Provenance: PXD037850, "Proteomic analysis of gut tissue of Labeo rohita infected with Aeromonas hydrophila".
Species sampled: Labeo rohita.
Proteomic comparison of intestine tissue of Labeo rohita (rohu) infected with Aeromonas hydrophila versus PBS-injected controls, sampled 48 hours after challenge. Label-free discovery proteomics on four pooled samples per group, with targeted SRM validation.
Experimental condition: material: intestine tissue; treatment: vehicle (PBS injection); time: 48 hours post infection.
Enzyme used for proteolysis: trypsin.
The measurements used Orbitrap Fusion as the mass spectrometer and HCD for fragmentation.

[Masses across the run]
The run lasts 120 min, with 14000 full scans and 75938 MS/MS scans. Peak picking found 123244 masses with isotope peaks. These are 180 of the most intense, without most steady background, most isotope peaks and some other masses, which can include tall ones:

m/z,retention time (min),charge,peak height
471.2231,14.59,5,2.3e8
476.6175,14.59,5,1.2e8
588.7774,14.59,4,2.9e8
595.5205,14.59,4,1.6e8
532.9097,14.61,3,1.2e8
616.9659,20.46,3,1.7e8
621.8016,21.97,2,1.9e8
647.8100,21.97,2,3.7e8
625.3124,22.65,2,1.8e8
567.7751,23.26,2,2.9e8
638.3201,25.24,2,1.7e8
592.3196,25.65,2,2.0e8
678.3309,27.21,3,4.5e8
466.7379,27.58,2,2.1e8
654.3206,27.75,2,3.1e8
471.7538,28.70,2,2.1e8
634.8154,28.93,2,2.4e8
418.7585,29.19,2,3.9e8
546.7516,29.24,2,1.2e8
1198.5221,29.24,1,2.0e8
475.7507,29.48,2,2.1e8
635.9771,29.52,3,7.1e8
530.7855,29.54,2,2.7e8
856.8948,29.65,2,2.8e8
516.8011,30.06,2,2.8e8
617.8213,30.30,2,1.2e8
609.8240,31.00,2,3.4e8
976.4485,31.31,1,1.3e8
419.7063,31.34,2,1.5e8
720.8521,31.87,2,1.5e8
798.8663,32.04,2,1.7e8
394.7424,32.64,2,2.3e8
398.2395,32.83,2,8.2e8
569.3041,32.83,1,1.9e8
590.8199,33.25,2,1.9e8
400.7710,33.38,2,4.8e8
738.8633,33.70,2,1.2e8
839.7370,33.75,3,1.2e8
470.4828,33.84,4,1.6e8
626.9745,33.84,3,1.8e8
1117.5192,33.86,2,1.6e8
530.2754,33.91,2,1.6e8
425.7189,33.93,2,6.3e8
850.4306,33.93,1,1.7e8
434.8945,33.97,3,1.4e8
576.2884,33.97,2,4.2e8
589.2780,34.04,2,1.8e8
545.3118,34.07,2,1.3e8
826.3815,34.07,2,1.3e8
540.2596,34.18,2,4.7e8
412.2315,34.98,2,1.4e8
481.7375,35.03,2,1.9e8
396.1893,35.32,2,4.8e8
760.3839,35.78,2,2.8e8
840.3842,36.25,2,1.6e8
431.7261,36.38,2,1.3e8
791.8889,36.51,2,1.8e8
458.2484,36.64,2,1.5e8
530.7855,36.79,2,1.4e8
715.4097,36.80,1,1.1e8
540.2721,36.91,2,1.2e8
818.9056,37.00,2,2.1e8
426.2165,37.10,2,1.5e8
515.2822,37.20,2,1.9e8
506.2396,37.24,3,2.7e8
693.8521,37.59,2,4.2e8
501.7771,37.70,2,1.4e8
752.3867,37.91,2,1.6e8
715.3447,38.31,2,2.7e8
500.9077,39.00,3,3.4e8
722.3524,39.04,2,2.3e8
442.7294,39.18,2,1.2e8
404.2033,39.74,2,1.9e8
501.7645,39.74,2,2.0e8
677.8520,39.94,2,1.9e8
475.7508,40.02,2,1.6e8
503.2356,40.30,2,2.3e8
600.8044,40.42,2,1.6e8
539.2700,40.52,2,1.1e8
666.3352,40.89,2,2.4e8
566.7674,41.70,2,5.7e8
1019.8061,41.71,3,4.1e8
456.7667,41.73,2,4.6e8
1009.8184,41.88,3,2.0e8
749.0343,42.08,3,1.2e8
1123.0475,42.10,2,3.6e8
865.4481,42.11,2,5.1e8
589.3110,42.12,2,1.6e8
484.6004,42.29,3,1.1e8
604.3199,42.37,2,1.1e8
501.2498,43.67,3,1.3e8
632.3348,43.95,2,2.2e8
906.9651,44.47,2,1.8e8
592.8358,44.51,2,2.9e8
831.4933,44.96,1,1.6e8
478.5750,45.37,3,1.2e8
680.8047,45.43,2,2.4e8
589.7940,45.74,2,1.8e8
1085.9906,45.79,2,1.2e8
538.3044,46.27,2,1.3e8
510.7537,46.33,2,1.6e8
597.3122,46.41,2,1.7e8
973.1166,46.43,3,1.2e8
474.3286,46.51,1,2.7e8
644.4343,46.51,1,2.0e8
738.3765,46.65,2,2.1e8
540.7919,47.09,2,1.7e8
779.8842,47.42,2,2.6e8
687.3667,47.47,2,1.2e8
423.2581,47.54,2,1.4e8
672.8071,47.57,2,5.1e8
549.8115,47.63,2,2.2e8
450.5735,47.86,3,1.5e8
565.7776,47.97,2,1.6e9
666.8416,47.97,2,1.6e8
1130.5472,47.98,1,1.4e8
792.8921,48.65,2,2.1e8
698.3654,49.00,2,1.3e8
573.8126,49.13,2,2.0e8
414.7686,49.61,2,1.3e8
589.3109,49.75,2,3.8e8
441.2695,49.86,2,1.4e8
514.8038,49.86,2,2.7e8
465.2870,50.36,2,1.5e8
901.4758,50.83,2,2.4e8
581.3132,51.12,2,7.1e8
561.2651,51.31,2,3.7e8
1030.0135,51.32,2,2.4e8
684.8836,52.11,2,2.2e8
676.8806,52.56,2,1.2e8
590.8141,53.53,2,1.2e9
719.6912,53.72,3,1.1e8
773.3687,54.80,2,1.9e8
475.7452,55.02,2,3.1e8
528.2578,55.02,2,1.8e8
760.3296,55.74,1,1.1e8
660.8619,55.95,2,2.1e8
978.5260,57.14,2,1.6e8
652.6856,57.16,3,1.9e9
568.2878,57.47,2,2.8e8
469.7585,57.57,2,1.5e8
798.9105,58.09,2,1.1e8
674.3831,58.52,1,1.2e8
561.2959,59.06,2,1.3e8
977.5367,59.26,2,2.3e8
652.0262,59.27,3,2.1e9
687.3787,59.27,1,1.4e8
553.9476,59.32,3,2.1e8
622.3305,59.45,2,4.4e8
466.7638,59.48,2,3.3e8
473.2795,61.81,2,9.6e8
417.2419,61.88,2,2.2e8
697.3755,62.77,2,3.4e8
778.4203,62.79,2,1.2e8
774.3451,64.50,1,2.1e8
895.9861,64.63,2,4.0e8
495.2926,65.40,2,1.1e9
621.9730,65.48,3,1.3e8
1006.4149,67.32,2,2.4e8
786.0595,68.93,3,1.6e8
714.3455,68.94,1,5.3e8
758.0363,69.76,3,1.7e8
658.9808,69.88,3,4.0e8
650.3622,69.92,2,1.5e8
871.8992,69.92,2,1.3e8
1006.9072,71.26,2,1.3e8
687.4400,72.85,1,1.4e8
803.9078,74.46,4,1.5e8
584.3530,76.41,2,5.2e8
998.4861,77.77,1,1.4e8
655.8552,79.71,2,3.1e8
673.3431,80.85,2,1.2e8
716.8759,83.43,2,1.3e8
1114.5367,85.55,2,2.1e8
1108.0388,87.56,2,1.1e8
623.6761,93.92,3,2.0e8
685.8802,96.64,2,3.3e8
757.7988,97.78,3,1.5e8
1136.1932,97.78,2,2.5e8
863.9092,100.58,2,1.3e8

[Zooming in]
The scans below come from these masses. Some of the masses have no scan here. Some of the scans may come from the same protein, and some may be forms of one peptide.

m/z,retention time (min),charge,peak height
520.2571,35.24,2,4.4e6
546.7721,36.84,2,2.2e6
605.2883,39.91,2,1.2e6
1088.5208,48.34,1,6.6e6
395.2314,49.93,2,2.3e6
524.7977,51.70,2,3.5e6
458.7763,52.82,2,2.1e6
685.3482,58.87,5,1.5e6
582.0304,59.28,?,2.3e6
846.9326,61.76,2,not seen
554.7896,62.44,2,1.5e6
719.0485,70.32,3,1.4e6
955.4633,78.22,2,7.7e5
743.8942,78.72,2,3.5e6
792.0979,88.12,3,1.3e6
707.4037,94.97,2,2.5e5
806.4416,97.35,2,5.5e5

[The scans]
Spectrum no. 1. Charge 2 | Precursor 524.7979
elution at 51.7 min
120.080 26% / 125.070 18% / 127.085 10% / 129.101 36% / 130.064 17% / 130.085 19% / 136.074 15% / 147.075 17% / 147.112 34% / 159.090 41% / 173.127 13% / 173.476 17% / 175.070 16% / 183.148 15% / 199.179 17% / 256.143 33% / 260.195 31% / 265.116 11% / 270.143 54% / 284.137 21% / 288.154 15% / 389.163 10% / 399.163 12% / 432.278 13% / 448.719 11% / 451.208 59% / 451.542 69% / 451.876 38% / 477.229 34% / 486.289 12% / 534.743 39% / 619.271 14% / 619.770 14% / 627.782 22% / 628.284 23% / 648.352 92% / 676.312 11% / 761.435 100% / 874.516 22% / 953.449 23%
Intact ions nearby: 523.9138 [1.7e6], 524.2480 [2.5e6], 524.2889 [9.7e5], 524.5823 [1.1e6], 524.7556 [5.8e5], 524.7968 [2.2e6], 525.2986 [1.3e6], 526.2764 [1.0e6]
Best candidate: SSILSETALK
Posterior probability: 0.99
Protein: Bifunctional epoxide hydrolase 2 (ROHU_015251, A0A498NP55)
Fragment assignments:
ion	m/z
y1-H2O	129.101
y1-NH3	130.085
a2	147.075
y1	147.112
b2	175.070
y2	260.195
b3-H2O	270.143
b3	288.154
int(SETA)	389.163
y4	432.278
y6	648.352
y7	761.435
y8	874.516

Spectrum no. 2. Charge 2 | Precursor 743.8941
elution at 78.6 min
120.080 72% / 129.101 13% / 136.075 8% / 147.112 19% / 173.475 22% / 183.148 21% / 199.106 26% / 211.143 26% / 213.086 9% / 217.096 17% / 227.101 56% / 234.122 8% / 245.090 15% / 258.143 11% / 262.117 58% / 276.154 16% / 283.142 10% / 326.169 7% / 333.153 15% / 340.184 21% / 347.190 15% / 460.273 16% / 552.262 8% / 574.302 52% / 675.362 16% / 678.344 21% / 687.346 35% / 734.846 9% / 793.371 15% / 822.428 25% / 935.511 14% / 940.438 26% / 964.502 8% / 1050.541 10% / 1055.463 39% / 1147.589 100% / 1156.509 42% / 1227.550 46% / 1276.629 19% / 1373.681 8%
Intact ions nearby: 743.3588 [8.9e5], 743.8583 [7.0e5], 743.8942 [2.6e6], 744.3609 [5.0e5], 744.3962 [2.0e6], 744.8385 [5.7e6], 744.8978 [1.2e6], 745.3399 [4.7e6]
Best candidate: IPEPDIFTNALEK
Posterior probability: 0.98
Protein: Bifunctional epoxide hydrolase 2 (ROHU_015251, A0A498NP55)
Fragment assignments:
ion	m/z
imm F	120.080
y1-H2O	129.101
y1	147.112
a2	183.148
int(PE-CO)	199.106
b2	211.143
int(PD)	213.086
int(PE)	227.101
y2-H2O	258.143
y2	276.154
int(PDI)	326.169
b3	340.184
y4	460.273
b5	552.262
y10(2+)	574.302
y6	675.362
y12-H2O(2+)	678.344
y12(2+)	687.346
y7	822.428
y8	935.511
y9	1050.541
y10	1147.589
y11	1276.629
y12	1373.681
Looks chimeric with: FNATDFDSMLAEK, charge 2, m/z 744.84; its peaks: b2 262.117, b3 333.153, y3 347.190, y7 793.371, y8 940.438, y9 1055.463, y10 1156.509, y11 1227.550

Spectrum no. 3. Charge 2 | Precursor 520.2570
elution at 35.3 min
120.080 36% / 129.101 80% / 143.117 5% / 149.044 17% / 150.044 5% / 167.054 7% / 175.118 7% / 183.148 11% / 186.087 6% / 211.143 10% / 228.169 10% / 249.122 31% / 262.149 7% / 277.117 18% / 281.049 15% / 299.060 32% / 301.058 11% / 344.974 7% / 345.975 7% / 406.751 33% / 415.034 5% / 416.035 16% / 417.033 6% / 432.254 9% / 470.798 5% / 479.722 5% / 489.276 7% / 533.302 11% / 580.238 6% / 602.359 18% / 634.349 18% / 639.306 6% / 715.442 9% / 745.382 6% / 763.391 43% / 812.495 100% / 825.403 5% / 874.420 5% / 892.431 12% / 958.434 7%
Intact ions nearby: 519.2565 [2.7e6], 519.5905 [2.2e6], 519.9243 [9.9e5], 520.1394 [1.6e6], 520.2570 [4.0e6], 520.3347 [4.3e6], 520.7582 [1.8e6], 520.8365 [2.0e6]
Best candidate: FEETTGISR
Posterior probability: 0.99
Protein: Bifunctional epoxide hydrolase 2 (ROHU_015251, A0A498NP55)
Fragment assignments:
ion	m/z
imm F	120.080
y1	175.118
a2	249.122
y2	262.149
b2	277.117
y4	432.254
y5	533.302
y6	634.349
y7-H2O	745.382
y7	763.391
y8-H2O	874.420
y8	892.431
Looks chimeric with: VKPLLQVSR, charge 2, m/z 520.34; its peaks: b2 228.169, y4 489.276, y5 602.359, y6 715.442, y7 812.495

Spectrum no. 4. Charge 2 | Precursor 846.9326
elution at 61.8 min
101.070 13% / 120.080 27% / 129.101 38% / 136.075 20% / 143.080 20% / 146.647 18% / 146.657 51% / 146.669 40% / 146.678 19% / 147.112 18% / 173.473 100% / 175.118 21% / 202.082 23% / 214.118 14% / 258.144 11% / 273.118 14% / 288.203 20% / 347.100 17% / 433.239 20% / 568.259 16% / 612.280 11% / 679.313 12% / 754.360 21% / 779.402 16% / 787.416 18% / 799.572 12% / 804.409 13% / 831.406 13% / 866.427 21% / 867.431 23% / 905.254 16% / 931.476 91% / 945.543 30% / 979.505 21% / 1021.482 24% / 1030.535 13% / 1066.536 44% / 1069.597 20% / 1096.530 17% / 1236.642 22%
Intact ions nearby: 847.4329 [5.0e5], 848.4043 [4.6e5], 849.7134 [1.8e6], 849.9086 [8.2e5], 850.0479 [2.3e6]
Best candidate: AAADQGLSLSAQFSAQK
Posterior probability: 0.99
Protein: Bifunctional epoxide hydrolase 2 (ROHU_015251, A0A498NP55)
Fragment assignments:
ion	m/z
imm Q	101.070
imm F	120.080
y1-H2O	129.101
b2	143.080
y1	147.112
b3	214.118
y2-NH3	258.144
y4	433.239
y7	779.402
y8	866.427
y8 M+1	867.431
y9	979.505
y10	1066.536
b12-NH3	1096.530
y12	1236.642

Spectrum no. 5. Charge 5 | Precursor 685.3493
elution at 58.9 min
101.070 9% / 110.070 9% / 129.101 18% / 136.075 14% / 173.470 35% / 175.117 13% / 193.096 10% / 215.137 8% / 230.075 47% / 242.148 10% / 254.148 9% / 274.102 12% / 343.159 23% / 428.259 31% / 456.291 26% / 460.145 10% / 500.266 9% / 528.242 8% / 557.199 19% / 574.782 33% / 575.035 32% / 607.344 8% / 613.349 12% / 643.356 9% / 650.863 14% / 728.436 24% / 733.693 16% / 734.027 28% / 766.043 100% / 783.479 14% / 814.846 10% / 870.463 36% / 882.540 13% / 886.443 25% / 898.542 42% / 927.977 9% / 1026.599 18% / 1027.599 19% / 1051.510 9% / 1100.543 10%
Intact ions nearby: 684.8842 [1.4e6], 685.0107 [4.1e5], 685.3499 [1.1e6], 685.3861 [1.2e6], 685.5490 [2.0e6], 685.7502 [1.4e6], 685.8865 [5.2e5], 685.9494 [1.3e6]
Best candidate: LTGIEVTGDLQPPSC[Carbamidomethyl]DPENVSHGHVNIKPGVR
Posterior probability: 0.90
Protein: Bifunctional epoxide hydrolase 2 (ROHU_015251, A0A498NP55)
Fragment assignments:
ion	m/z
imm Q	101.070
imm H	110.070
y1	175.117
b2	215.137
int(LQ)	242.148
b3-H2O	254.148
int(TGD)	274.102
int(ENV)	343.159
y4	428.259
int(PSC[Carbamidomethyl]D)	460.145
int(PPSC[Carbamidomethyl]D)	557.199
y11(2+)	607.344
b6	613.349
y12(2+)	650.863
y20(3+)	733.693
y20(3+) M+1	734.027
y21(3+)	766.043
y7	783.479
y16(2+)	870.463
y8	882.540
b9	886.443
y17(2+)	927.977
y19(2+)	1051.510

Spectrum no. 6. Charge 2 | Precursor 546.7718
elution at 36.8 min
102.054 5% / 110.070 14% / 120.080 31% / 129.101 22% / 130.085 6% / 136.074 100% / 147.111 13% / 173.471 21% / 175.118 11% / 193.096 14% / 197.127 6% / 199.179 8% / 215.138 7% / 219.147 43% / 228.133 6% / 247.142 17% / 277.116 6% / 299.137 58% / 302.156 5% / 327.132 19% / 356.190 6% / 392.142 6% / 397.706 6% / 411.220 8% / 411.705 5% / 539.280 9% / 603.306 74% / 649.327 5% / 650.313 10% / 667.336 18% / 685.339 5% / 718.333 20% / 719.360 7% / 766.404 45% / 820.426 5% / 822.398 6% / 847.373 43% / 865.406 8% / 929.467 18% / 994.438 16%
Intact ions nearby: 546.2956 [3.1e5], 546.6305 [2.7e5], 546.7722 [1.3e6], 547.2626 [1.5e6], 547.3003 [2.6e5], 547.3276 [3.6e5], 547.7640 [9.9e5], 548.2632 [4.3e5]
Best candidate: YYVQQYTK
Posterior probability: 0.99
Protein: Bifunctional epoxide hydrolase 2 (ROHU_015251, A0A498NP55)
Fragment assignments:
ion	m/z
y1-H2O	129.101
y1-NH3	130.085
imm Y	136.074
y1	147.111
int(VQ)	228.133
a2	299.137
b2	327.132
int(VQQ)	356.190
y3	411.220
y4	539.280
y5-H2O	649.327
y5-NH3	650.313
y5	667.336
y6	766.404
y7	929.467
Looks chimeric with: VFEDPETTR, charge 2, m/z 547.26; its peaks: y1 175.118, b2 247.142, y5 603.306, y6 718.333, y7 847.373, y8 994.438

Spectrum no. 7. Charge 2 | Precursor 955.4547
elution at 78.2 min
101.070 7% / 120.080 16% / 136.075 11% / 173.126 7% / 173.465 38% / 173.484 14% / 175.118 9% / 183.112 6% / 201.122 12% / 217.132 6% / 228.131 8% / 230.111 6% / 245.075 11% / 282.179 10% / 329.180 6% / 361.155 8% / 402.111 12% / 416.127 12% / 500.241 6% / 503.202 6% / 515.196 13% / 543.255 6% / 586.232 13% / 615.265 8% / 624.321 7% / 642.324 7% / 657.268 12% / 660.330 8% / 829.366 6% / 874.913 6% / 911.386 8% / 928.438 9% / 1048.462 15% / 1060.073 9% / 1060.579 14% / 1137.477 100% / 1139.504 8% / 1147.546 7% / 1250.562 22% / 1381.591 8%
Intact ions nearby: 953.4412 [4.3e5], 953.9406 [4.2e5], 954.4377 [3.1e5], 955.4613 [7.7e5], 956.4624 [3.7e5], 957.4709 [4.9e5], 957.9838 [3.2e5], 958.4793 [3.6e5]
Best candidate: VTVTQMIPEFEAEC[Carbamidomethyl]QK
Posterior probability: 0.90
Protein: Bifunctional epoxide hydrolase 2 (ROHU_015251, A0A498NP55)
Fragment assignments:
ion	m/z
imm Q	101.070
imm F	120.080
a2	173.126
b2-H2O	183.112
b2	201.122
int(TQ)	230.111
b3-H2O	282.179
int(VTQ)	329.180
b6-H2O	642.324
b6	660.330
y7	911.386
y9	1137.477
y10	1250.562
y11	1381.591

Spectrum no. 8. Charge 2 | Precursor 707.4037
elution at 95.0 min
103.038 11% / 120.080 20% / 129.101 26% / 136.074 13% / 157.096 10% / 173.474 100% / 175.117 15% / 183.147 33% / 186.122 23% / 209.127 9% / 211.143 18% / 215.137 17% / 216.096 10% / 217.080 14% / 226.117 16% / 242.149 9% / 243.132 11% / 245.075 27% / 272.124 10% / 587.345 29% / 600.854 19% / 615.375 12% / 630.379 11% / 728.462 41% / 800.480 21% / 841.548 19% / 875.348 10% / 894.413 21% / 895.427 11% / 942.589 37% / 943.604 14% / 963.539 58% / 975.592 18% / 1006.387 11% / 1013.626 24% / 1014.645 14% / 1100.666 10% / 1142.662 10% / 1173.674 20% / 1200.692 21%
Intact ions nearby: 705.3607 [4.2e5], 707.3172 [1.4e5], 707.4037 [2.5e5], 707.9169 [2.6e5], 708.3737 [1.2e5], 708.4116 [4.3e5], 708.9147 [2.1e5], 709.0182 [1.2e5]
Best candidate: GVDEATIIEVLVR
Posterior probability: 0.99
Protein: Annexin (ROHU_016465, A0A498NJQ3)
Fragment assignments:
ion	m/z
a2	129.101
b2	157.096
y1	175.117
b3	272.124
y5	615.375
y6	728.462
y7	841.548
y8	942.589
y9	1013.626
y10	1142.662

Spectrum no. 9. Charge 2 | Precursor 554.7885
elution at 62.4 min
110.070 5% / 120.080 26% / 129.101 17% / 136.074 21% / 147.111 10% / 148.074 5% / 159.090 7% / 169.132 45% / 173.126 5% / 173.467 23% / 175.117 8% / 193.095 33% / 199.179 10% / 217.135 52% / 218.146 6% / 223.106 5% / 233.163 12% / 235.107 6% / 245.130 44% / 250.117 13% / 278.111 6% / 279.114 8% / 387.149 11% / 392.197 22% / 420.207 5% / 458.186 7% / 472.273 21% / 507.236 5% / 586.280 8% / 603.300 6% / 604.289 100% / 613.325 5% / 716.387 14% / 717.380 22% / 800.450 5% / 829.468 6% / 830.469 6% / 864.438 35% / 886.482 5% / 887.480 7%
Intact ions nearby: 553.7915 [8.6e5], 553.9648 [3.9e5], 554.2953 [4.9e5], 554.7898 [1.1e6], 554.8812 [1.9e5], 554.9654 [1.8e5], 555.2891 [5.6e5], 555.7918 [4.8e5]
Best candidate: LMFIPSSDAK
Posterior probability: 0.99
Protein: Bifunctional epoxide hydrolase 2 (ROHU_015251, A0A498NP55)
Fragment assignments:
ion	m/z
imm F	120.080
y1-H2O	129.101
y1	147.111
a2	217.135
y2	218.146
b2	245.130
int(MF)	279.114
int(PSSD)	387.149
b3	392.197
y4	420.207
int(PSSDA)	458.186
y5	507.236
y6-H2O	586.280
y6	604.289
y8	864.438

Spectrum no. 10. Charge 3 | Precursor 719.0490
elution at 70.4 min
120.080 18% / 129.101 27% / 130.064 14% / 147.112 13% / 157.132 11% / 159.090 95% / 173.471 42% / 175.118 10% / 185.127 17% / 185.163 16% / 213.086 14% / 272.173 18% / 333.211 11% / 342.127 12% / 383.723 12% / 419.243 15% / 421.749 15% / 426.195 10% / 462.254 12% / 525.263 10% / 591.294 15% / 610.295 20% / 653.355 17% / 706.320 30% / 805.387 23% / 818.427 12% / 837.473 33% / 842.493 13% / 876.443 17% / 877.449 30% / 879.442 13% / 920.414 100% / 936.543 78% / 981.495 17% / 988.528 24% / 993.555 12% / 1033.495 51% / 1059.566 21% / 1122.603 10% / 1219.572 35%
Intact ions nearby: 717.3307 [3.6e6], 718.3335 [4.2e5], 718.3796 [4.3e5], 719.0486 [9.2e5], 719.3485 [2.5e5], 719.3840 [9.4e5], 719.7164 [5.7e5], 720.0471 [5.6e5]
Best candidate: LAVKPQEAVWLDVDEESVK
Posterior probability: 0.99
Protein: Bifunctional epoxide hydrolase 2 (ROHU_015251, A0A498NP55)
Fragment assignments:
ion	m/z
y1-H2O	129.101
y1	147.112
a2	157.132
imm W	159.090
b2	185.127
y3	333.211
b7(2+)	383.723
b8(2+)	419.243
int(PQEA)	426.195
y4	462.254
int(PQEAV)	525.263
y5	591.294
y10(2+)	610.295
y6	706.320
y7	805.387
b8	837.473
y8	920.414
b9	936.543
y9	1033.495
y10	1219.572

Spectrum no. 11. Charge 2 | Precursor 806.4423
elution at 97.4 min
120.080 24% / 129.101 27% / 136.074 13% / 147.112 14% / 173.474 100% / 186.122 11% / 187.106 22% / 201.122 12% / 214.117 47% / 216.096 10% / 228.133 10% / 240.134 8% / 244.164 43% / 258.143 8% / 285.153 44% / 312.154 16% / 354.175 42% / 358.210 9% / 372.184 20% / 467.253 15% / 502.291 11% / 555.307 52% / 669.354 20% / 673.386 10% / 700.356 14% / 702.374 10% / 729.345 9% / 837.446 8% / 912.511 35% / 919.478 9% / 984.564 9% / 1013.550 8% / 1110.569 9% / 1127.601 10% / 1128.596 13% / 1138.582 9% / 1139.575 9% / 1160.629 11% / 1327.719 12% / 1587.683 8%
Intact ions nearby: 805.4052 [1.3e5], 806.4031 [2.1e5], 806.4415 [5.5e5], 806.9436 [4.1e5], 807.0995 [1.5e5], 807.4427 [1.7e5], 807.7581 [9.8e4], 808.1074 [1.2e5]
Best candidate: [Carbamyl]-AVASLNTPLFPVDPK
Posterior probability: 0.90
Protein: Bifunctional epoxide hydrolase 2 (ROHU_015251, A0A498NP55)
Fragment assignments:
ion	m/z
imm F	120.080
y1-H2O	129.101
y1	147.112
a2	186.122
int(SL)	201.122
b2	214.117
int(NT)	216.096
int(LN)	228.133
int(VAS-H2O)	240.134
y2	244.164
int(VAS)	258.143
b3	285.153
int(PVD)	312.154
b4-H2O	354.175
int(PLF)	358.210
b4	372.184
b5-H2O	467.253
y5	555.307
int(PLFPVD)	669.354
b7	700.356
y6	702.374
y8	912.511
y9	1013.550
y10-NH3	1110.569
y10	1127.601
y10 M+1	1128.596
y12	1327.719

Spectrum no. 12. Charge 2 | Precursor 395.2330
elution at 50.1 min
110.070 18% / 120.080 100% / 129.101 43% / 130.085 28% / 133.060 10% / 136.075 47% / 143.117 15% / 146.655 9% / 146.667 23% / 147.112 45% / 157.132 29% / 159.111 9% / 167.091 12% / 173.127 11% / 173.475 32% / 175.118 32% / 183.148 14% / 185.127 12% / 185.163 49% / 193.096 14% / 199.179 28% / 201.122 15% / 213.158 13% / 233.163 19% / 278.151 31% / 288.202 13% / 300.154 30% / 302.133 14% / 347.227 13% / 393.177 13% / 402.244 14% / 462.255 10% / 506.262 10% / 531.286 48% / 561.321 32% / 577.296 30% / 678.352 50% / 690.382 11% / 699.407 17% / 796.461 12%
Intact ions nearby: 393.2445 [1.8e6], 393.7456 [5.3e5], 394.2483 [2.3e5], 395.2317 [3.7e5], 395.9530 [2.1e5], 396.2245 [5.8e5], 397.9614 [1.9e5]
Best candidate: VLALDMK
Posterior probability: 0.90
Protein: Bifunctional epoxide hydrolase 2 (ROHU_015251, A0A498NP55)
Fragment assignments:
ion	m/z
y1-H2O	129.101
y1-NH3	130.085
y1	147.112
a2	185.163
b2	213.158
y2	278.151
int(ALD)	300.154
y3	393.177
y4	506.262
y5	577.296
y6	690.382

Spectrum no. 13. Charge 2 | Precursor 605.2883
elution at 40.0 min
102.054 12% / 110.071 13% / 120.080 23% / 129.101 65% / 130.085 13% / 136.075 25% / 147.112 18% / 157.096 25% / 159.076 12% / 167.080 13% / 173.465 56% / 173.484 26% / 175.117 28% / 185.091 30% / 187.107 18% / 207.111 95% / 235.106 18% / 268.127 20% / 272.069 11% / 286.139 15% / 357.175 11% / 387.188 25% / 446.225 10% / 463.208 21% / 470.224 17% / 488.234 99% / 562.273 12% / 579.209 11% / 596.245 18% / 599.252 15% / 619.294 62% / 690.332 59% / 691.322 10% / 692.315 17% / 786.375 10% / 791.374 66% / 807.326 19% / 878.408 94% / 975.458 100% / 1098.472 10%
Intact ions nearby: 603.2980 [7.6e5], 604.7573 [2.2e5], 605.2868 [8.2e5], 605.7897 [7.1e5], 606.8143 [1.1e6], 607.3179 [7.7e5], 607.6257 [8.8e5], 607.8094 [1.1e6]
Best candidate: SFPSTAGVC[Carbamidomethyl]QR
Posterior probability: 0.99
Protein: Bifunctional epoxide hydrolase 2 (ROHU_015251, A0A498NP55)
Fragment assignments:
ion	m/z
imm F	120.080
int(GV-CO)	129.101
int(GV)	157.096
int(PS-H2O)	167.080
y1	175.117
int(PS)	185.091
a2	207.111
b2	235.106
int(PST-H2O)	268.127
int(PST)	286.139
int(PSTA)	357.175
y7-H2O(2+)	387.188
y3	463.208
y9(2+)	488.234
y4	562.273
y5	619.294
y6	690.332
y7	791.374
y8	878.408
y9	975.458

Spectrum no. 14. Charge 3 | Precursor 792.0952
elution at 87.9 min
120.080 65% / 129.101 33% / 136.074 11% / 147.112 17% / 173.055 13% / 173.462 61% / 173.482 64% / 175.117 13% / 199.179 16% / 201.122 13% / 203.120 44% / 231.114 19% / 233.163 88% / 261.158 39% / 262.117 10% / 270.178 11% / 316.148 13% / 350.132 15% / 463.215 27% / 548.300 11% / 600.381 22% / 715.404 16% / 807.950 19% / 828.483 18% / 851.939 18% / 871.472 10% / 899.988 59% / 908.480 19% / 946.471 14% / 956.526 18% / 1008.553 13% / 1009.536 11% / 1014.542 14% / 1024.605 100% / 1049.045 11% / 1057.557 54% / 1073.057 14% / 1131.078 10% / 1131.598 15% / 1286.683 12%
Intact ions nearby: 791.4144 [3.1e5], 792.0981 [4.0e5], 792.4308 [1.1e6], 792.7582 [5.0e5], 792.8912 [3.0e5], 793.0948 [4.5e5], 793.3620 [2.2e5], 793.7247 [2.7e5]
Best candidate: LFSDIGQAEFNKPVLDAAAVLR
Posterior probability: 0.90
Protein: Bifunctional epoxide hydrolase 2 (ROHU_015251, A0A498NP55)
Fragment assignments:
ion	m/z
imm F	120.080
y1	175.117
a2	233.163
b2	261.158
int(FN)	262.117
int(SDI)	316.148
int(FSD)	350.132
b4	463.215
y6	600.381
y7	715.404
y8	828.483
y16(2+)	871.472
y17(2+)	899.988
y18(2+)	956.526
y10	1024.605
y20-NH3(2+)	1049.045
y20(2+)	1057.557
y21(2+)	1131.078

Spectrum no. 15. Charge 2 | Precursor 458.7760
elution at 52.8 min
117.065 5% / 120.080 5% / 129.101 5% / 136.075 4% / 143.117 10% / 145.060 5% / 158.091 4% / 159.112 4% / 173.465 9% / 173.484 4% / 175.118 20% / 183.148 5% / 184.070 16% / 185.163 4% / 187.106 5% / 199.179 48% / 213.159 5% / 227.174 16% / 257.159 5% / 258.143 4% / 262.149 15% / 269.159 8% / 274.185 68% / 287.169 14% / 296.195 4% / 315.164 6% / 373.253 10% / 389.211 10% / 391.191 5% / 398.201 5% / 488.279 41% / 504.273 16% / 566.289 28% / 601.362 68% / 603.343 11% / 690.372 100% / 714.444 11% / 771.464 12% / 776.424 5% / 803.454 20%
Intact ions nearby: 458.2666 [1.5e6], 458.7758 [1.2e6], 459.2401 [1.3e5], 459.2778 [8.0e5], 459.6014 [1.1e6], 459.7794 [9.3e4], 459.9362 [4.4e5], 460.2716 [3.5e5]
Best candidate: ILSVLESR
Posterior probability: 0.99
Protein: Bifunctional epoxide hydrolase 2 (ROHU_015251, A0A498NP55)
Fragment assignments:
ion	m/z
y1-NH3	158.091
int(SV-CO)	159.112
y1	175.118
int(VL-CO)	185.163
int(SV)	187.106
a2	199.179
int(VL)	213.159
b2	227.174
y2	262.149
b3-H2O	296.195
y3	391.191
y4	504.273
y5	603.343
y6	690.372
y7	803.454
Looks chimeric with: GSGLLVDVR, charge 2, m/z 458.27; its peaks: b2 145.060, y2 274.185, b4 315.164, y3 389.211, y4 488.279, y5 601.362, y6 714.444, y7 771.464

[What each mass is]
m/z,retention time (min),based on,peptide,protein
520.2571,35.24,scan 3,FEETTGISR,Bifunctional epoxide hydrolase 2 (A0A498NP55)
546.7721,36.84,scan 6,YYVQQYTK,Bifunctional epoxide hydrolase 2 (A0A498NP55)
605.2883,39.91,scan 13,SFPSTAGVC[Carbamidomethyl]QR,Bifunctional epoxide hydrolase 2 (A0A498NP55)
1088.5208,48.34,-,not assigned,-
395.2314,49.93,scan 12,VLALDMK,Bifunctional epoxide hydrolase 2 (A0A498NP55)
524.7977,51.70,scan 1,SSILSETALK,Bifunctional epoxide hydrolase 2 (A0A498NP55)
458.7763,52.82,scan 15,ILSVLESR,Bifunctional epoxide hydrolase 2 (A0A498NP55)
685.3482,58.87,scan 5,LTGIEVTGDLQPPSC[Carbamidomethyl]DPENVSHGHVNIKPGVR,Bifunctional epoxide hydrolase 2 (A0A498NP55)
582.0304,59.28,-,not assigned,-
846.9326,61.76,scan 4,AAADQGLSLSAQFSAQK,Bifunctional epoxide hydrolase 2 (A0A498NP55)
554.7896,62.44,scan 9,LMFIPSSDAK,Bifunctional epoxide hydrolase 2 (A0A498NP55)
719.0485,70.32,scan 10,LAVKPQEAVWLDVDEESVK,Bifunctional epoxide hydrolase 2 (A0A498NP55)
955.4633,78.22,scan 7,VTVTQMIPEFEAEC[Carbamidomethyl]QK,Bifunctional epoxide hydrolase 2 (A0A498NP55)
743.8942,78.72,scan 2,IPEPDIFTNALEK,Bifunctional epoxide hydrolase 2 (A0A498NP55)
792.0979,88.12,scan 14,LFSDIGQAEFNKPVLDAAAVLR,Bifunctional epoxide hydrolase 2 (A0A498NP55)
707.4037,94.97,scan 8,GVDEATIIEVLVR,Annexin (A0A498NJQ3)
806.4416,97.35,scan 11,[Carbamyl]-AVASLNTPLFPVDPK,Bifunctional epoxide hydrolase 2 (A0A498NP55)

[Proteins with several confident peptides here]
- Scans 1, 2, 3, 4, 5, 6, 7, 9, 10, 11, 12, 13, 14 and 15: 14 peptides of Bifunctional epoxide hydrolase 2 (ROHU_015251, A0A498NP55). These scans cover residues 25-33, 57-111, 137-144, 158-189, 214-245, 284-290, 350-364, 403-423 and 437-454 of its 555 residues.